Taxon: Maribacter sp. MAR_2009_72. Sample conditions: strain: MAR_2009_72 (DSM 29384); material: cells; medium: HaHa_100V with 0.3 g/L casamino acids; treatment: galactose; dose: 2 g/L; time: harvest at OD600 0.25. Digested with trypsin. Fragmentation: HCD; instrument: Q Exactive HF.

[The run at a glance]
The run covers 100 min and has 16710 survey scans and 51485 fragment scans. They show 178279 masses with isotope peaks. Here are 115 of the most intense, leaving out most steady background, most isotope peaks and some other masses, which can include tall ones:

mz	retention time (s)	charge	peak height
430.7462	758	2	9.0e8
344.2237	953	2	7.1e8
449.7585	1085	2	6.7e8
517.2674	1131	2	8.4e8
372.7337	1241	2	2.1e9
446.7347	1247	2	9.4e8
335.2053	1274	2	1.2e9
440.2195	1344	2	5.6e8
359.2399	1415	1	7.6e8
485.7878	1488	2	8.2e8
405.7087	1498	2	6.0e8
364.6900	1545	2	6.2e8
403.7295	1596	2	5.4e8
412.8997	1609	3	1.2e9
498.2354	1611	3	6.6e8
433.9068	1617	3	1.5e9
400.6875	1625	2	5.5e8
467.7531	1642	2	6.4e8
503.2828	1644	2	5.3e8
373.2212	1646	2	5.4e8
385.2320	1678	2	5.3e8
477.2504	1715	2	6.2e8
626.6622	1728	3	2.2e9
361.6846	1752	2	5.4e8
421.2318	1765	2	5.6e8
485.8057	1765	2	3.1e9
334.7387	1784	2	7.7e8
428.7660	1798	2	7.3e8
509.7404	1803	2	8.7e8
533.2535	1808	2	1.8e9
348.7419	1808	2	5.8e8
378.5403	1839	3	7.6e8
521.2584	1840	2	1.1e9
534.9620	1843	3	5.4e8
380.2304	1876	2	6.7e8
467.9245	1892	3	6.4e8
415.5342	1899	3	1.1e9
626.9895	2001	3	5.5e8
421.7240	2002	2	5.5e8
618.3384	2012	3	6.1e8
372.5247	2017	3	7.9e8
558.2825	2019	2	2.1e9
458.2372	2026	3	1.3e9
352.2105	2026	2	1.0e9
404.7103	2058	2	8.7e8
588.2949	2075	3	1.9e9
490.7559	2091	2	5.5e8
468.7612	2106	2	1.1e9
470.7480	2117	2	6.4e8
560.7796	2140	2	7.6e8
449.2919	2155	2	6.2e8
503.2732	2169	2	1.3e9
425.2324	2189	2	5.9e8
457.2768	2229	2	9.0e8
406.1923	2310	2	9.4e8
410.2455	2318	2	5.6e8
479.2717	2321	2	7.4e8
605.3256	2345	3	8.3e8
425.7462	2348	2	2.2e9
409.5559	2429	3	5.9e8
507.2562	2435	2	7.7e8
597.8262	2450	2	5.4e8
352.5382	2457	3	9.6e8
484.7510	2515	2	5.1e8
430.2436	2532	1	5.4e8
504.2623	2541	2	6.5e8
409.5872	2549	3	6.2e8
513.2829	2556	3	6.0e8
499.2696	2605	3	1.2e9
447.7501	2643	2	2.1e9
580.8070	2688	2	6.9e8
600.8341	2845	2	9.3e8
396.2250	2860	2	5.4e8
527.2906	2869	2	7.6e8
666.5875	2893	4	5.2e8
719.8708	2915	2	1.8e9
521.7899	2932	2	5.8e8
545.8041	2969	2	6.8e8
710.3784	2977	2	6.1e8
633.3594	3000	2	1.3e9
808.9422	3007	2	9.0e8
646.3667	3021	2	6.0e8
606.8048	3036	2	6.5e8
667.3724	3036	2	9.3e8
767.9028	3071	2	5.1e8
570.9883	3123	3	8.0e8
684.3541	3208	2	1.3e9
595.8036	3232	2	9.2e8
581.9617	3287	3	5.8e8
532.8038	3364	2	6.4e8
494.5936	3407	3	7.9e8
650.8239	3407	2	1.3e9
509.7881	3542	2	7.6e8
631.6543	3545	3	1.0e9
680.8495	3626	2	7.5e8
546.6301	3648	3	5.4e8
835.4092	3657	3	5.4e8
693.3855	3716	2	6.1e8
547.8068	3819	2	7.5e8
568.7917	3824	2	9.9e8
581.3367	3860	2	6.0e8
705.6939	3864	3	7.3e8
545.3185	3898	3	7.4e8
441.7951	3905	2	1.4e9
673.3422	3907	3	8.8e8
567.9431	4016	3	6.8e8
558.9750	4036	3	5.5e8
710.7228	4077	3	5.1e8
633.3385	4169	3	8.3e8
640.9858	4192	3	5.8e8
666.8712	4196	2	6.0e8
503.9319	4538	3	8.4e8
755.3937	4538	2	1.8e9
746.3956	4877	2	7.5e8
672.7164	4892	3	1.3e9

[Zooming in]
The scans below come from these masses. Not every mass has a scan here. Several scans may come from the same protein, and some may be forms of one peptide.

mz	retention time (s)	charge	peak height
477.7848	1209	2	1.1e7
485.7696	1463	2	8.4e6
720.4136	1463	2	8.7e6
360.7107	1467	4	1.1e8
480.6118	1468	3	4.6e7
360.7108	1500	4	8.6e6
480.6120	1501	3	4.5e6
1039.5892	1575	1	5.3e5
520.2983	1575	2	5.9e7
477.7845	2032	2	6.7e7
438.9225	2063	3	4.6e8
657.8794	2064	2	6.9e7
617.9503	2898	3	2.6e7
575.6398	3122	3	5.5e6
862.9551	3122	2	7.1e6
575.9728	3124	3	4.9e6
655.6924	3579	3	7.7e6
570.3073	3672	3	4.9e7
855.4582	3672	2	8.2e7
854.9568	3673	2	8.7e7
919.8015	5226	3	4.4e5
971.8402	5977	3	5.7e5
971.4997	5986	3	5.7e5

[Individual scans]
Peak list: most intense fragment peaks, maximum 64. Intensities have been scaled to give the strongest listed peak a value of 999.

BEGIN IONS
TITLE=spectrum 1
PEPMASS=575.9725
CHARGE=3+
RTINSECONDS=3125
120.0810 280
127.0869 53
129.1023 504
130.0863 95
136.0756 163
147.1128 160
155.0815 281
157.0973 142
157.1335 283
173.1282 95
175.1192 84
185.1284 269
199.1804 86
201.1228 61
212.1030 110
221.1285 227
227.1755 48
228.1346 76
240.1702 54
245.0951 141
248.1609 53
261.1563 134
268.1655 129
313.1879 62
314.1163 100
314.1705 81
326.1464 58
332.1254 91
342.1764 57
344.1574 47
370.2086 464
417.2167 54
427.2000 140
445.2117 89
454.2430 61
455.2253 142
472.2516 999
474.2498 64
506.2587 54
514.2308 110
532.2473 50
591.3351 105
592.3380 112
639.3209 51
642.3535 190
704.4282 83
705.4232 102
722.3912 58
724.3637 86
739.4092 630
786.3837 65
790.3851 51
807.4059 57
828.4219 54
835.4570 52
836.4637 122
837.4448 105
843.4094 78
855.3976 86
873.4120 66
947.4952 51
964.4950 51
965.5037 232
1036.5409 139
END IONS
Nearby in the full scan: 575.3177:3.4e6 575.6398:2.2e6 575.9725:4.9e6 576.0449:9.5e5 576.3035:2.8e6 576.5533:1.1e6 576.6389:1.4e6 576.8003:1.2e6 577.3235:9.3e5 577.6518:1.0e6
Labelled peaks:
* 147.11 = y1
* 261.16 = y2
* 472.25 = y4
* 642.35 = y6
* 739.41 = y7
* 370.21 = y7^2
* 157.10 = b2
* 228.13 = b3
* 342.18 = b4
* 786.38 = b8
* 873.41 = b9
* 130.09 = y1-17
* 454.24 = y4-18
* 455.23 = y4-17
* 855.40 = b9-18
* 129.10 = a2
* 127.09 = internal-PG-28
* 155.08 = internal-PG
* 173.13 = internal-SI-28
* 201.12 = internal-SI
* 212.10 = internal-NP
* 245.10 = internal-PM[+15.9949]
* 268.17 = internal-IPG
* 314.12 = internal-PM[+15.9949]S-18
* 326.15 = internal-PNN
* 332.13 = internal-PM[+15.9949]S
* 445.21 = internal-PM[+15.9949]SI
* 532.25 = internal-PM[+15.9949]SIS
Putative peptide: GVANPM[+15.9949]SISIPGIPNNK as its M+1 isotope, probability 0.99
Source protein: Gliding motility-associated protein GldM (SAMN05192540_0620, A0A1H4JWF0, Maribacter dokdonensis)

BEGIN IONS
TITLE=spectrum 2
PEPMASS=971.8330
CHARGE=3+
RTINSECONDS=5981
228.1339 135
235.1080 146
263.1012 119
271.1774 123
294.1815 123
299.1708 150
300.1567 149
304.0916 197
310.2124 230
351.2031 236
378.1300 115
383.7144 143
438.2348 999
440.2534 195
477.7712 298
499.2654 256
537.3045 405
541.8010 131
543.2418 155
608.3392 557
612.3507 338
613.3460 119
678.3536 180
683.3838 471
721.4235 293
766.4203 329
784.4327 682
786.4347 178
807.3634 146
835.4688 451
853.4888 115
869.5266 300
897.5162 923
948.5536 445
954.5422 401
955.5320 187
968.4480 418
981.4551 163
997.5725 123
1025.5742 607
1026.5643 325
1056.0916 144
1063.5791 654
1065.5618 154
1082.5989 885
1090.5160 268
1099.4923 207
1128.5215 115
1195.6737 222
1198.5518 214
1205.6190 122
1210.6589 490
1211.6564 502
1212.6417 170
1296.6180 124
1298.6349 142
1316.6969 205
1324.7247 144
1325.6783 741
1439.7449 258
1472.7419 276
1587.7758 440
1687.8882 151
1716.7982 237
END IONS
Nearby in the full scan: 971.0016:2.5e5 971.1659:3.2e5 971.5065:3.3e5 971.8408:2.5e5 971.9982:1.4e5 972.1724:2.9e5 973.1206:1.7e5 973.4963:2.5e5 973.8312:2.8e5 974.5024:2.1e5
Labelled peaks:
* 294.18 = y2
* 351.20 = y3
* 438.23 = y4
* 537.30 = y5
* 608.34 = y6
* 721.42 = y7
* 835.47 = y8
* 948.55 = y9
* 1063.58 = y10
* 1210.66 = y11
* 1325.68 = y12
* 1472.74 = y13
* 1587.78 = y14
* 1716.80 = y15
* 499.27 = b4
* 612.35 = b5
* 683.38 = b6
* 784.43 = b7
* 897.52 = b8
* 954.54 = b9
* 477.77 = b9^2
* 1025.57 = b10
* 1082.60 = b11
* 541.80 = b11^2
* 1195.67 = b12
* 1324.72 = b13
* 1439.74 = b14
* 766.42 = b7-18
* 383.71 = b7-18^2
* 440.25 = b8-18^2
* 1065.56 = b11-17
* 869.53 = a8
* 228.13 = internal-LN
* 235.11 = internal-DF-28
* 263.10 = internal-DF
* 299.17 = internal-NLA
* 300.16 = internal-GLE
* 378.13 = internal-DFD
* 1211.66 = y11 M+1
Putative peptide: RNVEIATIGAGLEDFDFDLNLAVSGFK as its M+2 isotope, probability 0.99
Source protein: Gliding motility-associated protein GldM (SAMN05192540_0620, A0A1H4JWF0, Maribacter dokdonensis)

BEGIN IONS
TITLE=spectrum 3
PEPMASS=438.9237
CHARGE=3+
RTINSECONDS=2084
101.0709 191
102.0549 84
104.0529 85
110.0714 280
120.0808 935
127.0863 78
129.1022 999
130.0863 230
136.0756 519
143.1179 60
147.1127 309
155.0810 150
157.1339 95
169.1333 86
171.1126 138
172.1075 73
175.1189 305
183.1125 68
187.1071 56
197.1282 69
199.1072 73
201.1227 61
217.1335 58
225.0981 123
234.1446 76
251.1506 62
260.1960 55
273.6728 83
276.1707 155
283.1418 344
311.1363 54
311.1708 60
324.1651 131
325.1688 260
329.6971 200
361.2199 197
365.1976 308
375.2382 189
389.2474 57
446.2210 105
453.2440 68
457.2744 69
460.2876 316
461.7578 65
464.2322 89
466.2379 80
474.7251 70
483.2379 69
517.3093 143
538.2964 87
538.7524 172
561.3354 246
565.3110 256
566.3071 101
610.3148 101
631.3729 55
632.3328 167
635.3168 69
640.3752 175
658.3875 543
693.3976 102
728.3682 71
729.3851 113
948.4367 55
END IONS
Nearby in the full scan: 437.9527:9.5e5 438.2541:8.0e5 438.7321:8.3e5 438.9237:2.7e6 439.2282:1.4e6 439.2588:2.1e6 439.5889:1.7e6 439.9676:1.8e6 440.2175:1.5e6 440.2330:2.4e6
Labelled peaks:
* 175.12 = y1
* 361.22 = y3
* 460.29 = y4
* 561.34 = y5
* 658.39 = y6
* 329.70 = y6^2
* 276.17 = b2
* 375.24 = b3
* 172.11 = y3-18^2
* 640.38 = y6-18
* 461.76 = y9-18^2
* 283.14 = internal-PGQ
* 101.07 = Q immonium
* 120.08 = F immonium
Putative peptide: FKVPGQPTVSVR, probability 0.99
Source protein: Gliding motility-associated protein GldM (SAMN05192540_0620, A0A1H4JWF0, Maribacter dokdonensis)

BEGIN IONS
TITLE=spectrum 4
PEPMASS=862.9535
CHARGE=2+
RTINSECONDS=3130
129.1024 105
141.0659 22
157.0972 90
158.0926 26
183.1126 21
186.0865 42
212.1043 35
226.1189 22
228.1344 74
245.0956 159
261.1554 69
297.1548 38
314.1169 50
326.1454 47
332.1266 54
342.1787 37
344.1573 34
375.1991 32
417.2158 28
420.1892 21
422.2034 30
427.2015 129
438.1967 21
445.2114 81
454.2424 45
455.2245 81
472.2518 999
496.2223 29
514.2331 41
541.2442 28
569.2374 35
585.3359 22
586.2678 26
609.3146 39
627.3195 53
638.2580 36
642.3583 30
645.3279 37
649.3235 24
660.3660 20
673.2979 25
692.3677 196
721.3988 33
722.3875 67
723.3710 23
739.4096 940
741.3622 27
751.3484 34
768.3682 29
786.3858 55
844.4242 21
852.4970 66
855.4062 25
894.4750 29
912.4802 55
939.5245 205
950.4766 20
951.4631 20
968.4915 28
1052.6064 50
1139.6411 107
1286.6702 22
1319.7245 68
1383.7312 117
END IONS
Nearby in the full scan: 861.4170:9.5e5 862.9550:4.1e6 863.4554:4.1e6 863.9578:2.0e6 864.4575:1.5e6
Labelled peaks:
* 261.16 = y2
* 375.20 = y3
* 472.25 = y4
* 585.34 = y5
* 642.36 = y6
* 739.41 = y7
* 852.50 = y8
* 939.52 = y9
* 1052.61 = y10
* 1139.64 = y11
* 1286.67 = y12
* 1383.73 = y13
* 692.37 = y13^2
* 157.10 = b2
* 228.13 = b3
* 342.18 = b4
* 586.27 = b6
* 673.30 = b7
* 786.39 = b8
* 454.24 = y4-18
* 455.22 = y4-17
* 722.39 = y7-17
* 1319.72 = y13-64
* 660.37 = y13-64^2
* 422.20 = b5-17
* 569.24 = b6-17
* 768.37 = b8-18
* 855.41 = b9-18
* 968.49 = b10-18
* 129.10 = a2
* 158.09 = internal-AN-28
* 186.09 = internal-AN
* 212.10 = internal-NP
* 245.10 = internal-PM[+15.9949]
* 314.12 = internal-PM[+15.9949]S-18
* 326.15 = internal-PNN
* 332.13 = internal-PM[+15.9949]S
* 445.21 = internal-PM[+15.9949]SI
* 645.33 = internal-PM[+15.9949]SISI
Putative peptide: GVANPM[+15.9949]SISIPGIPNNK, probability 0.99
Source protein: Gliding motility-associated protein GldM (SAMN05192540_0620, A0A1H4JWF0, Maribacter dokdonensis)

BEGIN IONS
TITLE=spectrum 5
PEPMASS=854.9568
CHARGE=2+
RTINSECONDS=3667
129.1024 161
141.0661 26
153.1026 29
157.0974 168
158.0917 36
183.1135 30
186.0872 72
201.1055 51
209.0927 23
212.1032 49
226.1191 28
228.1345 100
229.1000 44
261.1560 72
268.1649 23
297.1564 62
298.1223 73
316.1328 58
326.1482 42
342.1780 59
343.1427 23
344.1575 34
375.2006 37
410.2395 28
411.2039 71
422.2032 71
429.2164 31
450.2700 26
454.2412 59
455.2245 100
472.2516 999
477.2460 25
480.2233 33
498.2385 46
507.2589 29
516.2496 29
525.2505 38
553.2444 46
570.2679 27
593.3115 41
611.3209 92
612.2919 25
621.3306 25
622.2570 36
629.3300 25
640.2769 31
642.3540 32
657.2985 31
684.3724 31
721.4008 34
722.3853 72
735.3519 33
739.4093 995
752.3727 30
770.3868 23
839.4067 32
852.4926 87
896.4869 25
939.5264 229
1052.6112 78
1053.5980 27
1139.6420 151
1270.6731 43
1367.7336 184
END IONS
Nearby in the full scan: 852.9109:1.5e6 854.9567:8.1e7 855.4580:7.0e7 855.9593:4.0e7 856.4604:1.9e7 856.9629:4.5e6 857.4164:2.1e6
Relative to scan 4, the neutral mass is about 15.99 Da lighter. The peaks in common include that scan's y3, y4, y6, y7, y8, y9, y10 and y11. Shifted by that mass: that scan's b6 to 570.27, b7 to 657.30, b8 to 770.39, y12 to 1270.67, y13 to 1367.73.
Labelled peaks:
* 261.16 = y2
* 375.20 = y3
* 472.25 = y4
* 642.35 = y6
* 739.41 = y7
* 852.49 = y8
* 939.53 = y9
* 1052.61 = y10
* 1139.64 = y11
* 1270.67 = y12
* 1367.73 = y13
* 684.37 = y13^2
* 157.10 = b2
* 228.13 = b3
* 342.18 = b4
* 570.27 = b6
* 657.30 = b7
* 770.39 = b8
* 454.24 = y4-18
* 455.22 = y4-17
* 722.39 = y7-17
* 422.20 = b5-17
* 553.24 = b6-17
* 640.28 = b7-17
* 752.37 = b8-18
* 839.41 = b9-18
* 129.10 = a2
* 158.09 = internal-AN-28
* 186.09 = internal-AN
* 201.11 = internal-PM-28
* 212.10 = internal-NP
* 229.10 = internal-PM
* 268.16 = internal-IPG
* 298.12 = internal-PMS-18
* 316.13 = internal-PMS
* 326.15 = internal-PNN
* 343.14 = internal-NPM
* 429.22 = internal-PMSI
* 516.25 = internal-PMSIS
* 629.33 = internal-PMSISI
Putative peptide: GVANPMSISIPGIPNNK, probability 0.99
Source protein: Gliding motility-associated protein GldM (SAMN05192540_0620, A0A1H4JWF0, Maribacter dokdonensis)

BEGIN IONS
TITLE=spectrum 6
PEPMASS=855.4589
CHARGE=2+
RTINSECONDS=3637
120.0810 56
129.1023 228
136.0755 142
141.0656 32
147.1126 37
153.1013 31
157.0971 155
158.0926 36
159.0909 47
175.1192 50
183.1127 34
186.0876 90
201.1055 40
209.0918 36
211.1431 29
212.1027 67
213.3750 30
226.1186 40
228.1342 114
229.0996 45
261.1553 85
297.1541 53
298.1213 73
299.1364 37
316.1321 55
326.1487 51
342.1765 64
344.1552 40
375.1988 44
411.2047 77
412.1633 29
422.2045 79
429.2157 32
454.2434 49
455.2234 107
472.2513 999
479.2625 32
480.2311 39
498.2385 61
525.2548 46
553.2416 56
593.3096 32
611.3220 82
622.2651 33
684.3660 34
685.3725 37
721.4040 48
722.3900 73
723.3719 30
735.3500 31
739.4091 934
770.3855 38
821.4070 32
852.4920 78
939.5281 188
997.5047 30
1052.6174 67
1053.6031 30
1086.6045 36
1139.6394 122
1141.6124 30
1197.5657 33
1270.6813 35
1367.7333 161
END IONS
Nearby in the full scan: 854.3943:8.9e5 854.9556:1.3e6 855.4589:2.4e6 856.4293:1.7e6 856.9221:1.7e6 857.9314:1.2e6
Labelled peaks:
* 147.11 = y1
* 261.16 = y2
* 375.20 = y3
* 472.25 = y4
* 739.41 = y7
* 852.49 = y8
* 939.53 = y9
* 1052.62 = y10
* 1139.64 = y11
* 1270.68 = y12
* 1367.73 = y13
* 684.37 = y13^2
* 157.10 = b2
* 228.13 = b3
* 342.18 = b4
* 770.39 = b8
* 454.24 = y4-18
* 455.22 = y4-17
* 422.20 = b5-17
* 553.24 = b6-17
* 129.10 = a2
* 158.09 = internal-AN-28
* 186.09 = internal-AN
* 201.11 = internal-PM-28
* 211.14 = internal-IP
* 212.10 = internal-NP
* 229.10 = internal-PM
* 298.12 = internal-PMS-18
* 316.13 = internal-PMS
* 429.22 = internal-PMSI
* 479.26 = internal-PGIPN
Putative peptide: GVANPMSISIPGIPNNK as its M+1 isotope, probability 0.99
Source protein: Gliding motility-associated protein GldM (SAMN05192540_0620, A0A1H4JWF0, Maribacter dokdonensis)

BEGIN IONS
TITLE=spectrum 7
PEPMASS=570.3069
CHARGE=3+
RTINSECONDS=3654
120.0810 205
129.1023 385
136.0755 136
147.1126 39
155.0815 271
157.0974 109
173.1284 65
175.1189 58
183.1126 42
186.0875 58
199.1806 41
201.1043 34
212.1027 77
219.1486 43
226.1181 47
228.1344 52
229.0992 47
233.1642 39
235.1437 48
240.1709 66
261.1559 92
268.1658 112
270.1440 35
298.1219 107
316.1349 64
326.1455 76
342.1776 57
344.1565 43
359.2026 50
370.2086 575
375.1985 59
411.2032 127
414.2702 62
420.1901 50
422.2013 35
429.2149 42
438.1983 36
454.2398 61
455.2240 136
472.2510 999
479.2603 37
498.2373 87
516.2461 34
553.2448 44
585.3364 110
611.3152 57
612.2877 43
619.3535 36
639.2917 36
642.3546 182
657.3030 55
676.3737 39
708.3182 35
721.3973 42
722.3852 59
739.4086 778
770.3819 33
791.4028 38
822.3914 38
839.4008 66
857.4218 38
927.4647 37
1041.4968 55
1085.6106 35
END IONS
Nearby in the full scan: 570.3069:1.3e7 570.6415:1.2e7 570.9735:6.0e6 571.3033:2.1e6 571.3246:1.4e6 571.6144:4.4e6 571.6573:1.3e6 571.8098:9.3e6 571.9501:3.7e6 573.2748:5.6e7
Same neutral mass as scan 5, in a different charge state and at about the same time. Recurring here: that scan's b4, b7, b8, y2, y3, y4, y6 and y7.
Labelled peaks:
* 147.11 = y1
* 261.16 = y2
* 375.20 = y3
* 472.25 = y4
* 585.34 = y5
* 642.35 = y6
* 739.41 = y7
* 370.21 = y7^2
* 157.10 = b2
* 228.13 = b3
* 342.18 = b4
* 657.30 = b7
* 770.38 = b8
* 857.42 = b9
* 454.24 = y4-18
* 455.22 = y4-17
* 722.39 = y7-17
* 422.20 = b5-17
* 553.24 = b6-17
* 639.29 = b7-18
* 839.40 = b9-18
* 129.10 = a2
* 155.08 = internal-PG
* 186.09 = internal-AN
* 201.10 = internal-PM-28
* 212.10 = internal-NP
* 229.10 = internal-PM
* 268.17 = internal-IPG
* 298.12 = internal-PMS-18
* 316.13 = internal-PMS
* 326.15 = internal-PNN
* 429.21 = internal-PMSI
* 479.26 = internal-PGIPN
* 516.25 = internal-PMSIS
Putative peptide: GVANPMSISIPGIPNNK, probability 0.99
Source protein: Gliding motility-associated protein GldM (SAMN05192540_0620, A0A1H4JWF0, Maribacter dokdonensis)

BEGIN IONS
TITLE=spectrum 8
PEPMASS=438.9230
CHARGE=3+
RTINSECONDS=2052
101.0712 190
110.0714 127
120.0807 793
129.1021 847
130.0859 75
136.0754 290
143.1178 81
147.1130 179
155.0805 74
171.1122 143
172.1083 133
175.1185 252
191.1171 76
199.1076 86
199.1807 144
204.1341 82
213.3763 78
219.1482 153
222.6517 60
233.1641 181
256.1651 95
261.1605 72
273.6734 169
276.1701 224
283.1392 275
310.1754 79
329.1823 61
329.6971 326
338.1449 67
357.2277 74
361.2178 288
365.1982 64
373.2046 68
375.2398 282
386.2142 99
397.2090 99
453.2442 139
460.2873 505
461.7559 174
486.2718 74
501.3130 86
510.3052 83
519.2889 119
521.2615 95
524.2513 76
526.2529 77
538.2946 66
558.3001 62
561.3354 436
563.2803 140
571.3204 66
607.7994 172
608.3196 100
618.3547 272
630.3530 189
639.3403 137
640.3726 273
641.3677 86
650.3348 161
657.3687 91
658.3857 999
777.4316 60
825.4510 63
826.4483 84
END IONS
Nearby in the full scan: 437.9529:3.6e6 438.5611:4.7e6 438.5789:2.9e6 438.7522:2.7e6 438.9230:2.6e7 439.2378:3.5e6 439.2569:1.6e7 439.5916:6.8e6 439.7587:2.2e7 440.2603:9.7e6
Same precursor as scan 3. The peaks in common include that scan's b2, b3, y1, y3, y4, y5, y6 and y6^2.
Labelled peaks:
* 175.12 = y1
* 361.22 = y3
* 460.29 = y4
* 561.34 = y5
* 658.39 = y6
* 329.70 = y6^2
* 276.17 = b2
* 375.24 = b3
* 657.37 = b6
* 172.11 = y3-18^2
* 640.37 = y6-18
* 641.37 = y6-17
* 825.45 = y8-18
* 826.45 = y8-17
* 461.76 = y9-18^2
* 357.23 = b3-18
* 155.08 = internal-PG
* 171.11 = internal-PT-28
* 199.11 = internal-PT
* 283.14 = internal-PGQ
* 101.07 = Q immonium
* 120.08 = F immonium
Putative peptide: FKVPGQPTVSVR, probability 0.99
Source protein: Gliding motility-associated protein GldM (SAMN05192540_0620, A0A1H4JWF0, Maribacter dokdonensis)

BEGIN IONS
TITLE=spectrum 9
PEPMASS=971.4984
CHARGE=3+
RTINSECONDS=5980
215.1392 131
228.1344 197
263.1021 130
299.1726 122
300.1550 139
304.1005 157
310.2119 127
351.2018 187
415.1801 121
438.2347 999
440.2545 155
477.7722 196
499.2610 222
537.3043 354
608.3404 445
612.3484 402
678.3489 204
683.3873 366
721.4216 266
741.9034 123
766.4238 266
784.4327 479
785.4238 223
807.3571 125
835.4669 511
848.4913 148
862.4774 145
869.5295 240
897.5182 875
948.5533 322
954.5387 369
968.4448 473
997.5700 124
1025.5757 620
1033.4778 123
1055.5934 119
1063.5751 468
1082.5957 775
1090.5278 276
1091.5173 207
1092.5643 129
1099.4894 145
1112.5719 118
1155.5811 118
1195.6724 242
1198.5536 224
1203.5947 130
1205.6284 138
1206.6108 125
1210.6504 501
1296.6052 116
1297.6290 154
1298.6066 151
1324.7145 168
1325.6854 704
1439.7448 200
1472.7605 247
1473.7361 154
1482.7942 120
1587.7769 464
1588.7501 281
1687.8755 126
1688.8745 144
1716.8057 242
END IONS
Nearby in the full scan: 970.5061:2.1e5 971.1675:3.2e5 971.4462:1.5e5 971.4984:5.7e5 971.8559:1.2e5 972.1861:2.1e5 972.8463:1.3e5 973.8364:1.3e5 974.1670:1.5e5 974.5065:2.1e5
Labelled peaks:
* 351.20 = y3
* 438.23 = y4
* 537.30 = y5
* 608.34 = y6
* 721.42 = y7
* 835.47 = y8
* 948.55 = y9
* 1063.58 = y10
* 1210.65 = y11
* 1325.69 = y12
* 1472.76 = y13
* 1587.78 = y14
* 1716.81 = y15
* 499.26 = b4
* 612.35 = b5
* 683.39 = b6
* 784.43 = b7
* 897.52 = b8
* 954.54 = b9
* 477.77 = b9^2
* 1025.58 = b10
* 1082.60 = b11
* 1195.67 = b12
* 1324.71 = b13
* 1439.74 = b14
* 766.42 = b7-18
* 440.25 = b8-18^2
* 215.14 = internal-TI
* 228.13 = internal-LN
* 263.10 = internal-DF
* 299.17 = internal-NLA
* 300.16 = internal-GLE
* 415.18 = internal-GLED
Putative peptide: RNVEIATIGAGLEDFDFDLNLAVSGFK as its M+1 isotope, probability 0.99
Source protein: Gliding motility-associated protein GldM (SAMN05192540_0620, A0A1H4JWF0, Maribacter dokdonensis)

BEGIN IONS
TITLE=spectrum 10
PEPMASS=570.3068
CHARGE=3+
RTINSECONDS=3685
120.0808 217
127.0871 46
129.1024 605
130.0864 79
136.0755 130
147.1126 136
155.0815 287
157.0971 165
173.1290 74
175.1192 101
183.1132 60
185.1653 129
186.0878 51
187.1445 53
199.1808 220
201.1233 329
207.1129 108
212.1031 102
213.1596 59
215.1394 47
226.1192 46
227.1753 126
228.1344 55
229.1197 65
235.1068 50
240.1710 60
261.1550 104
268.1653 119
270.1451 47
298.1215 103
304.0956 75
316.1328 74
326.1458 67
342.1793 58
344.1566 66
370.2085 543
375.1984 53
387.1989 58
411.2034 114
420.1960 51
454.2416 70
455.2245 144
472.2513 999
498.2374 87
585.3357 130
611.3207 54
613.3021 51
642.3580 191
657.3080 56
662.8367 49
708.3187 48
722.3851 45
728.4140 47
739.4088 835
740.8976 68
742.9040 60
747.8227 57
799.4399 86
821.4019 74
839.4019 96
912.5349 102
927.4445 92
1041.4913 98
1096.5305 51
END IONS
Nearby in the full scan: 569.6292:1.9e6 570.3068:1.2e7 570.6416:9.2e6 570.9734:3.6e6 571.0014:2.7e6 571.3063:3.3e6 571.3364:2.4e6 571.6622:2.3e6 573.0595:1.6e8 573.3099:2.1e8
The same precursor as scan 7. Recurring here: that scan's y1, y2, y3, y4, y5, y6, y7 and y7^2.
Labelled peaks:
* 147.11 = y1
* 261.16 = y2
* 375.20 = y3
* 472.25 = y4
* 585.34 = y5
* 642.36 = y6
* 739.41 = y7
* 370.21 = y7^2
* 157.10 = b2
* 228.13 = b3
* 342.18 = b4
* 657.31 = b7
* 130.09 = y1-17
* 454.24 = y4-18
* 455.22 = y4-17
* 722.39 = y7-17
* 839.40 = b9-18
* 129.10 = a2
* 127.09 = internal-PG-28
* 155.08 = internal-PG
* 173.13 = internal-SI-28
* 183.11 = internal-SI-18
* 186.09 = internal-AN
* 201.12 = internal-SI
* 212.10 = internal-NP
* 268.17 = internal-IPG
* 298.12 = internal-PMS-18
* 316.13 = internal-PMS
* 326.15 = internal-PNN
Putative peptide: GVANPMSISIPGIPNNK, probability 0.99
Source protein: Gliding motility-associated protein GldM (SAMN05192540_0620, A0A1H4JWF0, Maribacter dokdonensis)

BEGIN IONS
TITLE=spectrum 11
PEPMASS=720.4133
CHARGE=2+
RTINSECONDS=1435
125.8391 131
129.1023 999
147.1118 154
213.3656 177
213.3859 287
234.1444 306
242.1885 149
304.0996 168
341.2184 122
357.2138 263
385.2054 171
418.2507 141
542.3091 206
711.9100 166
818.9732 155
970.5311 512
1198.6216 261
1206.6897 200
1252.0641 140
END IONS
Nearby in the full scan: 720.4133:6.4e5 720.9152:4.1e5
Labelled peaks:
* 147.11 = y1
* 234.14 = y2
* 970.53 = y9
* 542.31 = y10^2
* 1198.62 = y11
* 242.19 = b2
* 357.21 = b3
* 1206.69 = b11
* 129.10 = y1-18
* 711.91 = precursor-17^2
Putative peptide: IKDIPRPEGSISK, probability 0.90
Source protein: Gliding motility-associated protein GldM (SAMN05192540_0620, A0A1H4JWF0, Maribacter dokdonensis)

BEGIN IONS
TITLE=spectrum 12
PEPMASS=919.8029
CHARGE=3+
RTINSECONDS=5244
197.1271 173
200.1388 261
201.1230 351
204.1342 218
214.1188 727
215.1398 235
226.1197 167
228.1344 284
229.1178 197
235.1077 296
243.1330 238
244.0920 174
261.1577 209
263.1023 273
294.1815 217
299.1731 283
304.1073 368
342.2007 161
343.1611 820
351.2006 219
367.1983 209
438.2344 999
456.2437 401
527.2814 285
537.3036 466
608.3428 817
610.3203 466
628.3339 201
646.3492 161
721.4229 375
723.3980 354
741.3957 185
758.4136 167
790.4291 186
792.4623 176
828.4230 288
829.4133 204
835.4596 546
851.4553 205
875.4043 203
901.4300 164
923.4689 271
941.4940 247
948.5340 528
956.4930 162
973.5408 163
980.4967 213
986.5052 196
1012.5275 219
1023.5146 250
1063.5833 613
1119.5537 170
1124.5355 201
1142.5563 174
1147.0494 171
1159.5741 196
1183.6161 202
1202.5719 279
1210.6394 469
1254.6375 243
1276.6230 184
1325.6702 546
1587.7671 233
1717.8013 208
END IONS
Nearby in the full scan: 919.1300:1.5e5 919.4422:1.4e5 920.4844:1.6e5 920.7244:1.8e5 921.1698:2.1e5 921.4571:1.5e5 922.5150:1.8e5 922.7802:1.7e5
Labelled peaks:
* 294.18 = y2
* 351.20 = y3
* 438.23 = y4
* 537.30 = y5
* 608.34 = y6
* 721.42 = y7
* 835.46 = y8
* 1063.58 = y10
* 1210.64 = y11
* 1325.67 = y12
* 1587.77 = y14
* 214.12 = b2
* 343.16 = b3
* 456.24 = b4
* 527.28 = b5
* 628.33 = b6
* 610.32 = b6-18
* 723.40 = b7-18
* 851.46 = b9-18
* 197.13 = internal-TI-18
* 200.14 = internal-LN-28
* 201.12 = internal-VE-28
* 215.14 = internal-TI
* 228.13 = internal-LN
* 229.12 = internal-VE
* 235.11 = internal-DF-28
* 243.13 = internal-EI
* 263.10 = internal-DF
* 299.17 = internal-NLA
* 342.20 = internal-VEI
Putative peptide: NVEIATIGAGLEDFDFDLNLAVSGFK as its M+2 isotope, probability 0.99
Source protein: Gliding motility-associated protein GldM (SAMN05192540_0620, A0A1H4JWF0, Maribacter dokdonensis)

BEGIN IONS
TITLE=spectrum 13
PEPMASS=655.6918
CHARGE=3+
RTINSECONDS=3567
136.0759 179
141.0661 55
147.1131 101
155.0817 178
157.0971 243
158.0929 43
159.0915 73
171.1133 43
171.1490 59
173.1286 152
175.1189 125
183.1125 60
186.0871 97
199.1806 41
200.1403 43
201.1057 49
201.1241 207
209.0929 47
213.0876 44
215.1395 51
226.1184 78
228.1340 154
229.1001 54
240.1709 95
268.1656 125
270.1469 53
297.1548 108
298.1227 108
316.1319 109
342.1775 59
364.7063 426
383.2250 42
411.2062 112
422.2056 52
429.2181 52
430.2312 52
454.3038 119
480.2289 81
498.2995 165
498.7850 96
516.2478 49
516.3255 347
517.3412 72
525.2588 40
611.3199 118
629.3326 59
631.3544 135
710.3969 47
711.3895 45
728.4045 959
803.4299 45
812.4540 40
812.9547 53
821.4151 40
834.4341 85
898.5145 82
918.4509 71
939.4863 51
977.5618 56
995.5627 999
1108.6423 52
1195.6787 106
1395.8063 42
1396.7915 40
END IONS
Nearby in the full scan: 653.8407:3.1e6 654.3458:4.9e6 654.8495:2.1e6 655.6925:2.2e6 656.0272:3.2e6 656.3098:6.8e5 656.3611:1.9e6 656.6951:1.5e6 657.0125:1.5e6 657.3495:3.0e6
Against scan 5, this peptide measures about 256.15 Da heavier. Recurring here: scan 5's b2, b3 and b4. Shifted by that mass: that scan's y3 to 631.35 (y5 here), y4 to 728.40 (y6 here), y6 to 898.51 (y8 here), y7 to 995.56 (y9 here), y8 to 1108.64 (y10 here).
Labelled peaks:
* 175.12 = y1
* 516.33 = y4
* 631.35 = y5
* 728.40 = y6
* 364.71 = y6^2
* 898.51 = y8
* 995.56 = y9
* 1108.64 = y10
* 1195.68 = y11
* 1395.81 = y13
* 812.45 = y15^2
* 157.10 = b2
* 228.13 = b3
* 342.18 = b4
* 158.09 = y1-17
* 422.21 = b5-17
* 200.14 = a3
* 155.08 = internal-PG
* 171.11 = internal-VA
* 173.13 = internal-SI-28
* 183.11 = internal-SI-18
* 186.09 = internal-AN
* 201.11 = internal-PM-28
* 201.12 = internal-SI
* 213.09 = internal-PN[+0.9840]
* 229.10 = internal-PM
* 268.17 = internal-IPG
* 298.12 = internal-PMS-18
* 316.13 = internal-PMS
* 429.22 = internal-PMSI
* 516.25 = internal-PMSIS
* 629.33 = internal-PMSISI
* 812.95 = y15^2 M+1
Putative peptide: GVANPMSISIPGIPN[+0.9840]NKVR, probability 0.95
Source protein: Gliding motility-associated protein GldM (SAMN05192540_0620, A0A1H4JWF0, Maribacter dokdonensis)

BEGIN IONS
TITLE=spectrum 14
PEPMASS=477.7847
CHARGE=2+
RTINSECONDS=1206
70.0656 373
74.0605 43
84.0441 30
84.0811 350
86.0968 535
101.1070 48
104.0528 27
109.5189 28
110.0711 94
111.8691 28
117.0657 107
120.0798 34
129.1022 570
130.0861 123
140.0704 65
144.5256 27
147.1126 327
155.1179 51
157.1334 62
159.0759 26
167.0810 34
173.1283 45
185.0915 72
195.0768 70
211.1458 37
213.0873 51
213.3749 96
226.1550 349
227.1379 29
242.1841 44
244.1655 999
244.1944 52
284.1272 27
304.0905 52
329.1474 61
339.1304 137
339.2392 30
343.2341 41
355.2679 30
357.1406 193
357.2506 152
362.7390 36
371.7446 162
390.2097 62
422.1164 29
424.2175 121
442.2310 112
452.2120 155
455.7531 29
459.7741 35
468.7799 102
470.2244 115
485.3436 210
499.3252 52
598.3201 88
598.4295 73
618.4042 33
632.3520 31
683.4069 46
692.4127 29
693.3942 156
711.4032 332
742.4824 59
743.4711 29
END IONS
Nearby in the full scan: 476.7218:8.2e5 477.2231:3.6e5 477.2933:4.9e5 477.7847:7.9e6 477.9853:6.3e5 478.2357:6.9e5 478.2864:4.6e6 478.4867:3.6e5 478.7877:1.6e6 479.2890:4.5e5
Labelled peaks:
* 147.11 = y1
* 244.17 = y2
* 357.25 = y3
* 485.34 = y4
* 598.43 = y5
* 343.23 = y6^2
* 742.48 = y7
* 371.74 = y7^2
* 213.09 = b2
* 357.14 = b4
* 470.22 = b5
* 598.32 = b6
* 711.40 = b7
* 129.10 = y1-18
* 130.09 = y1-17
* 226.16 = y2-18
* 227.14 = y2-17
* 339.24 = y3-18
* 362.74 = y7-18^2
* 195.08 = b2-18
* 339.13 = b4-18
* 452.21 = b5-18
* 693.39 = b7-18
* 84.04 = a1
* 185.09 = a2
* 329.15 = a4
* 442.23 = a5
* 683.41 = a7
* 468.78 = precursor-18^2
* 159.08 = internal-TG
* 211.15 = internal-LP
* 242.18 = internal-LK
* 355.27 = internal-LKL
* 70.07 = P immonium
* 74.06 = T immonium
* 84.08 = K-17 immonium
* 86.10 = L/I immonium
* 101.11 = K immonium
Putative peptide: [-17.0265]-QTGSLKLPK, probability 0.50 or [-17.0265]-QTGSIKLPK, probability 0.50
The I/L forms fit the peaks equally well.
Source protein: Gliding motility-associated protein GldM (SAMN05192540_0620, A0A1H4JWF0, Maribacter dokdonensis)

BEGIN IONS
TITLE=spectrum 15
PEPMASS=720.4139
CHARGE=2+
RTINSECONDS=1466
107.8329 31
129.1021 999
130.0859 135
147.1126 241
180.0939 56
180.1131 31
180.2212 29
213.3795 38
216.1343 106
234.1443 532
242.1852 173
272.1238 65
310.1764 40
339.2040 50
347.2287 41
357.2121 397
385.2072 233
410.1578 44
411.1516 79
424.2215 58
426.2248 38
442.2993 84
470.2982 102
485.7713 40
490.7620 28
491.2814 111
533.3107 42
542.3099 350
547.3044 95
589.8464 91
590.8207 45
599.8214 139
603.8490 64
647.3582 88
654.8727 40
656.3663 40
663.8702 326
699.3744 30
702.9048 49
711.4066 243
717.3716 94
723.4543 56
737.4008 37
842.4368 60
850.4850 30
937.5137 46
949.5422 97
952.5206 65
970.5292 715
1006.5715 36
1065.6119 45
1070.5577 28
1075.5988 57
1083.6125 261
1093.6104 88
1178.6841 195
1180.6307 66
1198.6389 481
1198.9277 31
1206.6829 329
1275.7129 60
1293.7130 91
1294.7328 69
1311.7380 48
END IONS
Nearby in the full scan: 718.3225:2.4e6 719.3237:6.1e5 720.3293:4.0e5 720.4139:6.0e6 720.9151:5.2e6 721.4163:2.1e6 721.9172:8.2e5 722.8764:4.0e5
Same precursor as scan 11. Shared peaks include scan 11's b2, b3, b11, y1, y2, y9, y10^2 and y11.
Labelled peaks:
* 147.11 = y1
* 234.14 = y2
* 347.23 = y3
* 491.28 = y5
* 717.37 = y7
* 970.53 = y9
* 485.77 = y9^2
* 1083.61 = y10
* 542.31 = y10^2
* 1198.64 = y11
* 599.82 = y11^2
* 663.87 = y12^2
* 242.19 = b2
* 357.21 = b3
* 470.30 = b4
* 723.45 = b6
* 949.54 = b8
* 1006.57 = b9
* 1093.61 = b10
* 547.30 = b10^2
* 1206.68 = b11
* 603.85 = b11^2
* 1293.71 = b12
* 647.36 = b12^2
* 129.10 = y1-18
* 130.09 = y1-17
* 216.13 = y2-18
* 699.37 = y7-18
* 952.52 = y9-18
* 1065.61 = y10-18
* 533.31 = y10-18^2
* 1180.63 = y11-18
* 590.82 = y11-18^2
* 654.87 = y12-18^2
* 339.20 = b3-18
* 1075.60 = b10-18
* 1275.71 = b12-18
* 442.30 = a4
* 1178.68 = a11
* 711.41 = precursor-18^2
Putative peptide: IKDIPRPEGSISK, probability 0.99
Source protein: Gliding motility-associated protein GldM (SAMN05192540_0620, A0A1H4JWF0, Maribacter dokdonensis)

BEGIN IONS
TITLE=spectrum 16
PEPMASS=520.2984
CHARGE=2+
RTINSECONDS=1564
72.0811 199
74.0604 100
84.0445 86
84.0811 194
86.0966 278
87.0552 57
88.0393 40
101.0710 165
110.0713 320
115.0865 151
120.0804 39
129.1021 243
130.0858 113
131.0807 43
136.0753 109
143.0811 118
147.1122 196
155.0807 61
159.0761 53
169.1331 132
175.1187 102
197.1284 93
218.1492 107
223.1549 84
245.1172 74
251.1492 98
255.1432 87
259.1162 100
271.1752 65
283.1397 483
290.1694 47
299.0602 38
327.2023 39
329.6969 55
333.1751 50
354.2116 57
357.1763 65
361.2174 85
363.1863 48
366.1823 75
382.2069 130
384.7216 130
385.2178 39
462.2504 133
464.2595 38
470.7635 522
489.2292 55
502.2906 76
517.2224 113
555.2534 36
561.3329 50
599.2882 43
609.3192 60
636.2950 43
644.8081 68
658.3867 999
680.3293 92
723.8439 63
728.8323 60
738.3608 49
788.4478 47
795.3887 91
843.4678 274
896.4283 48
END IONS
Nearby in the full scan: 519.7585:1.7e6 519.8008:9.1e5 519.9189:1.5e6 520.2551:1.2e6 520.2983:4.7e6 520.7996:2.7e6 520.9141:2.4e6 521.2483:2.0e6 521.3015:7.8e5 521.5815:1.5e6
Compared with scan 8, this peptide measures about 275.16 Da lighter. Shared peaks include that scan's y1, y3, y5, y6 and y6^2. Shifted by that mass: that scan's b6 to 382.21 (b4 here).
Labelled peaks:
* 175.12 = y1
* 361.22 = y3
* 561.33 = y5
* 658.39 = y6
* 329.70 = y6^2
* 843.47 = y8
* 470.76 = y9^2
* 197.13 = b2
* 382.21 = b4
* 384.72 = y7-18^2
* 385.22 = y7-17^2
* 462.25 = y9-17^2
* 169.13 = a2
* 354.21 = a4
* 283.14 = internal-PGQ
* 72.08 = V immonium
* 74.06 = T immonium
* 84.04 = Q-17 immonium
* 101.07 = Q immonium
Putative peptide: VPGQPTVSVR, probability 0.99
Source protein: Gliding motility-associated protein GldM (SAMN05192540_0620, A0A1H4JWF0, Maribacter dokdonensis)

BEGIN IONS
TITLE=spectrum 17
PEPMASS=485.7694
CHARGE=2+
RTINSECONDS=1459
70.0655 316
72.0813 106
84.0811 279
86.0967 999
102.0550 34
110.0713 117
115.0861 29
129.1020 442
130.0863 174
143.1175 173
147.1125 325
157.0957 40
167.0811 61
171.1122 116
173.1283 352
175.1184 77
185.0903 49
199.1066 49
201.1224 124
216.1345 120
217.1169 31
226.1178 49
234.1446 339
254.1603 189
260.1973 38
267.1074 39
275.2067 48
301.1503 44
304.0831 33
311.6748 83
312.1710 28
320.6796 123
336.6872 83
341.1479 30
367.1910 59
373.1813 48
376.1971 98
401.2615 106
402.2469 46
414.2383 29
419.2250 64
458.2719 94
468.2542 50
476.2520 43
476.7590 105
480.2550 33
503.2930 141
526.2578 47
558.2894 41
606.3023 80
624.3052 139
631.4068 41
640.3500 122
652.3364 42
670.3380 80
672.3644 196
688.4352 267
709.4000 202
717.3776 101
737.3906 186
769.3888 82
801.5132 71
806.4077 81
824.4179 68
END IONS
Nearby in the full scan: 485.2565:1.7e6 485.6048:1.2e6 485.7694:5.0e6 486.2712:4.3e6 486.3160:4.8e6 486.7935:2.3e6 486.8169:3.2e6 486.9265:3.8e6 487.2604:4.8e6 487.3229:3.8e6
Relative to scan 11, the neutral mass is about 469.29 Da lighter. The two peak together, so the shorter may have broken off the longer in the ion source. Recurring here: scan 11's y1 and y2. Moved by the same mass: that scan's b11 to 737.39 (b7 here).
Labelled peaks:
* 147.11 = y1
* 234.14 = y2
* 717.38 = y7
* 254.16 = b2
* 480.26 = b4
* 624.31 = b6
* 737.39 = b7
* 824.42 = b8
* 129.10 = y1-18
* 130.09 = y1-17
* 216.13 = y2-18
* 217.12 = y2-17
* 606.30 = b6-18
* 806.41 = b8-18
* 709.40 = a7
* 476.76 = precursor-18^2
* 173.13 = internal-SI-28
* 201.12 = internal-SI
* 70.07 = P immonium
* 84.08 = K-17 immonium
* 86.10 = L/I immonium
* 102.06 = E immonium
Putative peptide: PRPEGSISK, probability 0.98
Source protein: Gliding motility-associated protein GldM (SAMN05192540_0620, A0A1H4JWF0, Maribacter dokdonensis)

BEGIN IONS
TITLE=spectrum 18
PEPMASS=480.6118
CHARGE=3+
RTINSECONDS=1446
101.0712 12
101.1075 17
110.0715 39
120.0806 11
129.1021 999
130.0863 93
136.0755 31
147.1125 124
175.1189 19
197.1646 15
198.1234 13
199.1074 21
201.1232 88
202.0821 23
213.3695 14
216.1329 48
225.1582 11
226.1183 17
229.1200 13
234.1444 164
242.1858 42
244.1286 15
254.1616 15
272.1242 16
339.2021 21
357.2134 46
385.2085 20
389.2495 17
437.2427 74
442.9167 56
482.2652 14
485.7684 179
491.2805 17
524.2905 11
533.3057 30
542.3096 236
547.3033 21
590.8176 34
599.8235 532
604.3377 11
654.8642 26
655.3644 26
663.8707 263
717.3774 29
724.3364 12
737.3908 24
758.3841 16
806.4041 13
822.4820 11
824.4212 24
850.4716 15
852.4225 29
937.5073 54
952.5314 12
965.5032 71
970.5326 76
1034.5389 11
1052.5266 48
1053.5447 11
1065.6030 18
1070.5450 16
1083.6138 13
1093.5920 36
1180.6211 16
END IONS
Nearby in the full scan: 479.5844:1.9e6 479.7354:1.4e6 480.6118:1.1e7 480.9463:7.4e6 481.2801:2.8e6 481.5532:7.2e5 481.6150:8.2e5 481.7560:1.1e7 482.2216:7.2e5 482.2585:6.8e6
The same neutral mass as scan 15, at another charge and at about the same time. Recurring here: scan 15's y5, y7, y9, y9^2, y10, y10^2, y11^2 and y12^2.
Labelled peaks:
* 147.11 = y1
* 234.14 = y2
* 491.28 = y5
* 717.38 = y7
* 437.24 = y8^2
* 970.53 = y9
* 485.77 = y9^2
* 1083.61 = y10
* 542.31 = y10^2
* 599.82 = y11^2
* 663.87 = y12^2
* 442.92 = y12^3
* 242.19 = b2
* 357.21 = b3
* 1093.59 = b10
* 547.30 = b10^2
* 129.10 = y1-18
* 130.09 = y1-17
* 216.13 = y2-18
* 1065.60 = y10-18
* 533.31 = y10-18^2
* 1180.62 = y11-18
* 590.82 = y11-18^2
* 654.86 = y12-18^2
* 655.36 = y12-17^2
* 225.16 = b2-17
* 339.20 = b3-18
* 201.12 = internal-SI
* 229.12 = internal-DI
* 244.13 = internal-KD
* 254.16 = internal-PR
* 101.11 = K immonium
Putative peptide: IKDIPRPEGSISK, probability 0.99
Source protein: Gliding motility-associated protein GldM (SAMN05192540_0620, A0A1H4JWF0, Maribacter dokdonensis)

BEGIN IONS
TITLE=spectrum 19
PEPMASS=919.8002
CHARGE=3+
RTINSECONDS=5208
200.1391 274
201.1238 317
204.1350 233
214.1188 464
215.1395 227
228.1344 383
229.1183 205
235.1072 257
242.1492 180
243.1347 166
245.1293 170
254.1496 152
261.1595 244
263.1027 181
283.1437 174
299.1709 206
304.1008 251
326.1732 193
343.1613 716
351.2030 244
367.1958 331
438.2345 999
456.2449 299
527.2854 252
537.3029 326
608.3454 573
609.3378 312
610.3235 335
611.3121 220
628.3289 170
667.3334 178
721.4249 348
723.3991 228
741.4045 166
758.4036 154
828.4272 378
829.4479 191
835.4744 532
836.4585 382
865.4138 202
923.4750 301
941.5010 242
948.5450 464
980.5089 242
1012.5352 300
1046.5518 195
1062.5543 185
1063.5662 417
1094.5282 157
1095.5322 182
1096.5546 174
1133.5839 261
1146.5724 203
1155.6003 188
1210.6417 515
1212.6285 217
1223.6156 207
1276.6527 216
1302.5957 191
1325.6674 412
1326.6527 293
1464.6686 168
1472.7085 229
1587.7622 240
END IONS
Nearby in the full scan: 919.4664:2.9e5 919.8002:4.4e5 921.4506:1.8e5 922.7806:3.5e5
Labelled peaks:
* 351.20 = y3
* 438.23 = y4
* 537.30 = y5
* 608.35 = y6
* 721.42 = y7
* 835.47 = y8
* 948.55 = y9
* 1063.57 = y10
* 1210.64 = y11
* 1325.67 = y12
* 1587.76 = y14
* 214.12 = b2
* 343.16 = b3
* 456.24 = b4
* 527.29 = b5
* 628.33 = b6
* 741.40 = b7
* 1046.55 = y10-17
* 610.32 = b6-18
* 611.31 = b6-17
* 723.40 = b7-18
* 200.14 = internal-LN-28
* 201.12 = internal-VE-28
* 215.14 = internal-TI
* 228.13 = internal-LN
* 229.12 = internal-VE
* 235.11 = internal-DF-28
* 242.15 = internal-IGA
* 243.13 = internal-EI
* 263.10 = internal-DF
* 299.17 = internal-NLA
Putative peptide: NVEIATIGAGLEDFDFDLNLAVSGFK as its M+2 isotope, probability 0.99
Source protein: Gliding motility-associated protein GldM (SAMN05192540_0620, A0A1H4JWF0, Maribacter dokdonensis)

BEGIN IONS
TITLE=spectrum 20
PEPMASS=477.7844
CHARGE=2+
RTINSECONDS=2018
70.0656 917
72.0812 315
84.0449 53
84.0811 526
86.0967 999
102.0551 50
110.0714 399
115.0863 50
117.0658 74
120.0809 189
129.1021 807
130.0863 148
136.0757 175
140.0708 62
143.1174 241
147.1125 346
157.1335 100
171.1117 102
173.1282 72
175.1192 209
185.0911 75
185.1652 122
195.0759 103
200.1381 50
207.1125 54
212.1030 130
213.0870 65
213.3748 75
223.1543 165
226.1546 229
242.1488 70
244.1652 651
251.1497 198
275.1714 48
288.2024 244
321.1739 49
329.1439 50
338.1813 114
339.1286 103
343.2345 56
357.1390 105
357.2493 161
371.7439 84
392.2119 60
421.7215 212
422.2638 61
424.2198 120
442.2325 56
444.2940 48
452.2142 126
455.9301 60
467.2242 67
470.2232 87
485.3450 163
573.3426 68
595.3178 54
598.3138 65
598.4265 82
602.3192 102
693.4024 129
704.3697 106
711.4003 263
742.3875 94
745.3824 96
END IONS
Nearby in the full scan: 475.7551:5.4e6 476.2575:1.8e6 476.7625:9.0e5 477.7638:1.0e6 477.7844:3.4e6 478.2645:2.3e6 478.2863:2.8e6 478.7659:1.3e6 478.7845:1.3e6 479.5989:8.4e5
Labelled peaks:
* 147.11 = y1
* 244.17 = y2
* 357.25 = y3
* 485.35 = y4
* 598.43 = y5
* 343.23 = y6^2
* 371.74 = y7^2
* 422.26 = y8^2
* 213.09 = b2
* 357.14 = b4
* 470.22 = b5
* 598.31 = b6
* 711.40 = b7
* 129.10 = y1-18
* 130.09 = y1-17
* 226.15 = y2-18
* 195.08 = b2-18
* 339.13 = b4-18
* 452.21 = b5-18
* 84.04 = a1
* 185.09 = a2
* 329.14 = a4
* 70.07 = P immonium
* 84.08 = K-17 immonium
* 86.10 = L/I immonium
Putative peptide: [-17.0265]-QTGSLKLPK, probability 0.50 or [-17.0265]-QTGSIKLPK, probability 0.50
The I/L forms fit the peaks equally well.
Source protein: Gliding motility-associated protein GldM (SAMN05192540_0620, A0A1H4JWF0, Maribacter dokdonensis)

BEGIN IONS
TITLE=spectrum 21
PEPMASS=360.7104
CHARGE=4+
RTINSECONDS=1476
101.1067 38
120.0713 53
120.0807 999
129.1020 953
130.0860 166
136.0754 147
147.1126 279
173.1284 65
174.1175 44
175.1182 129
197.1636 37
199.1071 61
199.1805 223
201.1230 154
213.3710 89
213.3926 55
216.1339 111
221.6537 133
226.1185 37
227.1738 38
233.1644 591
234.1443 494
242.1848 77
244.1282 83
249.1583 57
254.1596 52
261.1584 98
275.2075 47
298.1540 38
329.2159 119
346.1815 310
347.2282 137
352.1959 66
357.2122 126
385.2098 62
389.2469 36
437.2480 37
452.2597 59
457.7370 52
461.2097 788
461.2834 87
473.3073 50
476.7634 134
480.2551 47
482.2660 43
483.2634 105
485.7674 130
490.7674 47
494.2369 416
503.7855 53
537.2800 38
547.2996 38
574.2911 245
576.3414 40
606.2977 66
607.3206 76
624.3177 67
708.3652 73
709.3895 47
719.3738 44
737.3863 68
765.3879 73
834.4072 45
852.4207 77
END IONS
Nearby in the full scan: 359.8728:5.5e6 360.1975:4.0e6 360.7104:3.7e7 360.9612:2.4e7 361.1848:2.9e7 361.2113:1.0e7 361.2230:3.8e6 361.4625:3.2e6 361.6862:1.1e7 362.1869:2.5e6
Same neutral mass as scan 11, at another charge. Recurring here: scan 11's b2, b3, y1 and y2.
Labelled peaks:
* 147.11 = y1
* 234.14 = y2
* 347.23 = y3
* 174.12 = y3^2
* 485.77 = y9^2
* 242.18 = b2
* 357.21 = b3
* 503.79 = b9^2
* 547.30 = b10^2
* 129.10 = y1-18
* 130.09 = y1-17
* 216.13 = y2-18
* 476.76 = y9-18^2
* 329.22 = a3
* 480.26 = internal-PRPE
* 537.28 = internal-PRPEG
* 101.11 = K immonium
Putative peptide: IKDIPRPEGSISK, probability 0.99
Source protein: Gliding motility-associated protein GldM (SAMN05192540_0620, A0A1H4JWF0, Maribacter dokdonensis)

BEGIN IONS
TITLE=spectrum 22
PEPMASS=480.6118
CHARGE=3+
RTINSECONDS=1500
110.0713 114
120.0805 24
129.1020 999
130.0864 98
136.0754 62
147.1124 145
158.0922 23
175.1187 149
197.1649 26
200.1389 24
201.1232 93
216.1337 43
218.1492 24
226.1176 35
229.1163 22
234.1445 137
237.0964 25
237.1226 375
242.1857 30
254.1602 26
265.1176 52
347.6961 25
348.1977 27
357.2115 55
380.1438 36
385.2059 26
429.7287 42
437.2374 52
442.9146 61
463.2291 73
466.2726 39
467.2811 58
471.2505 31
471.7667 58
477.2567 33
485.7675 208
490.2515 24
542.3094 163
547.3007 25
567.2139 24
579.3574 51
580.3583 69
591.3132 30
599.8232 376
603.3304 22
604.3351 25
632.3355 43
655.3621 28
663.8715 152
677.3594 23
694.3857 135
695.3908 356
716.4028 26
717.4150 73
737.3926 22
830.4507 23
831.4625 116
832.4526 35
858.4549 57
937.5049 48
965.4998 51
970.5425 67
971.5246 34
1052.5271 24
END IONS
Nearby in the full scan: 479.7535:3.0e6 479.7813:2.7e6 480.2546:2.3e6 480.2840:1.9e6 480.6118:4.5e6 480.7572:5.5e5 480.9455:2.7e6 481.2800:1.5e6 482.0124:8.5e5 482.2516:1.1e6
The same precursor as scan 18. Recurring here: that scan's y1, y2, y8^2, y9^2, y10^2, y11^2, y12^2 and y12^3.
Labelled peaks:
* 147.11 = y1
* 234.14 = y2
* 437.24 = y8^2
* 485.77 = y9^2
* 542.31 = y10^2
* 599.82 = y11^2
* 663.87 = y12^2
* 442.91 = y12^3
* 242.19 = b2
* 357.21 = b3
* 547.30 = b10^2
* 129.10 = y1-18
* 130.09 = y1-17
* 216.13 = y2-18
* 477.26 = y9-17^2
* 591.31 = y11-17^2
* 655.36 = y12-17^2
* 466.27 = b8-18^2
Putative peptide: IKDIPRPEGSISK, probability 0.99
Source protein: Gliding motility-associated protein GldM (SAMN05192540_0620, A0A1H4JWF0, Maribacter dokdonensis)

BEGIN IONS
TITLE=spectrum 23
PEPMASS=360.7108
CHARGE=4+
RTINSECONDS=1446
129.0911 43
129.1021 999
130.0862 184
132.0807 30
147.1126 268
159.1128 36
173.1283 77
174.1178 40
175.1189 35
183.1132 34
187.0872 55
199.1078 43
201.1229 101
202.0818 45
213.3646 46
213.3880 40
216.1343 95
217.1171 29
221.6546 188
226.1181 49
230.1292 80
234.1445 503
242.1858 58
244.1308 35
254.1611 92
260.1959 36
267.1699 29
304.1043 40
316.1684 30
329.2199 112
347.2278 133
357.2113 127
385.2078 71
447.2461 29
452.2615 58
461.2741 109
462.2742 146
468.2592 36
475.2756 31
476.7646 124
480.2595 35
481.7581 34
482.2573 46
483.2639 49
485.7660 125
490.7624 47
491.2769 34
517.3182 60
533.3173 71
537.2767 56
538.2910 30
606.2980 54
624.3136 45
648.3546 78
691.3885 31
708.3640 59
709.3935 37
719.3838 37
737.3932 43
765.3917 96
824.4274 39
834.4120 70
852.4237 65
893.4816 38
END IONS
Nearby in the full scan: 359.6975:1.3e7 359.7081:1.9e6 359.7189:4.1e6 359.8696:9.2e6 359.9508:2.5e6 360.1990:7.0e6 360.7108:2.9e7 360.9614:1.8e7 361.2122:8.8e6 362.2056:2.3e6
Same neutral mass as scan 18, at another charge and at about the same time. Shared peaks include that scan's b2, b3, y1, y2, y5 and y9^2.
Labelled peaks:
* 147.11 = y1
* 234.14 = y2
* 347.23 = y3
* 174.12 = y3^2
* 491.28 = y5
* 485.77 = y9^2
* 242.19 = b2
* 357.21 = b3
* 475.28 = b8^2
* 129.10 = y1-18
* 130.09 = y1-17
* 216.13 = y2-18
* 217.12 = y2-17
* 476.76 = y9-18^2
* 538.29 = b10-18^2
* 329.22 = a3
* 537.28 = internal-PRPEG
Putative peptide: IKDIPRPEGSISK, probability 0.99
Source protein: Gliding motility-associated protein GldM (SAMN05192540_0620, A0A1H4JWF0, Maribacter dokdonensis)

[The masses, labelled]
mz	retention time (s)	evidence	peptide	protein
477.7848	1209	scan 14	[-17.0265]-QTGSLKLPK (I or L uncertain)	Gliding motility-associated protein GldM (A0A1H4JWF0)
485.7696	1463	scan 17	PRPEGSISK	Gliding motility-associated protein GldM (A0A1H4JWF0)
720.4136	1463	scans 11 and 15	IKDIPRPEGSISK	Gliding motility-associated protein GldM (A0A1H4JWF0)
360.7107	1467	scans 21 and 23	IKDIPRPEGSISK	Gliding motility-associated protein GldM (A0A1H4JWF0)
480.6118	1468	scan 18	IKDIPRPEGSISK	Gliding motility-associated protein GldM (A0A1H4JWF0)
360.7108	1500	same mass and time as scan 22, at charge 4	IKDIPRPEGSISK	Gliding motility-associated protein GldM (A0A1H4JWF0)
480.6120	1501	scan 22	IKDIPRPEGSISK	Gliding motility-associated protein GldM (A0A1H4JWF0)
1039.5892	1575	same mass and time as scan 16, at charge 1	VPGQPTVSVR	Gliding motility-associated protein GldM (A0A1H4JWF0)
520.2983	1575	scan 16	VPGQPTVSVR	Gliding motility-associated protein GldM (A0A1H4JWF0)
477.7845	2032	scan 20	[-17.0265]-QTGSLKLPK (I or L uncertain)	Gliding motility-associated protein GldM (A0A1H4JWF0)
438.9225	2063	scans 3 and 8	FKVPGQPTVSVR	Gliding motility-associated protein GldM (A0A1H4JWF0)
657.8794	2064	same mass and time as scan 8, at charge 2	FKVPGQPTVSVR	Gliding motility-associated protein GldM (A0A1H4JWF0)
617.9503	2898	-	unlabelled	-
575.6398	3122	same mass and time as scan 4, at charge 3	GVANPM[+15.9949]SISIPGIPNNK	Gliding motility-associated protein GldM (A0A1H4JWF0)
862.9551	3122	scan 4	GVANPM[+15.9949]SISIPGIPNNK	Gliding motility-associated protein GldM (A0A1H4JWF0)
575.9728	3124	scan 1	GVANPM[+15.9949]SISIPGIPNNK as its M+1 isotope	Gliding motility-associated protein GldM (A0A1H4JWF0)
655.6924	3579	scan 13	GVANPMSISIPGIPN[+0.9840]NKVR	Gliding motility-associated protein GldM (A0A1H4JWF0)
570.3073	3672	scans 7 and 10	GVANPMSISIPGIPNNK	Gliding motility-associated protein GldM (A0A1H4JWF0)
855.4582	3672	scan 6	GVANPMSISIPGIPNNK as its M+1 isotope	Gliding motility-associated protein GldM (A0A1H4JWF0)
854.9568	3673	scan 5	GVANPMSISIPGIPNNK	Gliding motility-associated protein GldM (A0A1H4JWF0)
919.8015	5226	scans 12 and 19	NVEIATIGAGLEDFDFDLNLAVSGFK as its M+2 isotope	Gliding motility-associated protein GldM (A0A1H4JWF0)
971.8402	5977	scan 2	RNVEIATIGAGLEDFDFDLNLAVSGFK as its M+2 isotope	Gliding motility-associated protein GldM (A0A1H4JWF0)
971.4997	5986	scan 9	RNVEIATIGAGLEDFDFDLNLAVSGFK as its M+1 isotope	Gliding motility-associated protein GldM (A0A1H4JWF0)

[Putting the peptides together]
- Scans 1, 2, 3, 4, 5, 6, 7, 8, 9, 10, 11, 12, 13, 14, 15, 16, 17, 18, 19, 20, 21, 22 and 23: 9 peptides of Gliding motility-associated protein GldM (SAMN05192540_0620, A0A1H4JWF0, Maribacter dokdonensis). These scans cover residues 345-363 and 409-469 of its 519 residues.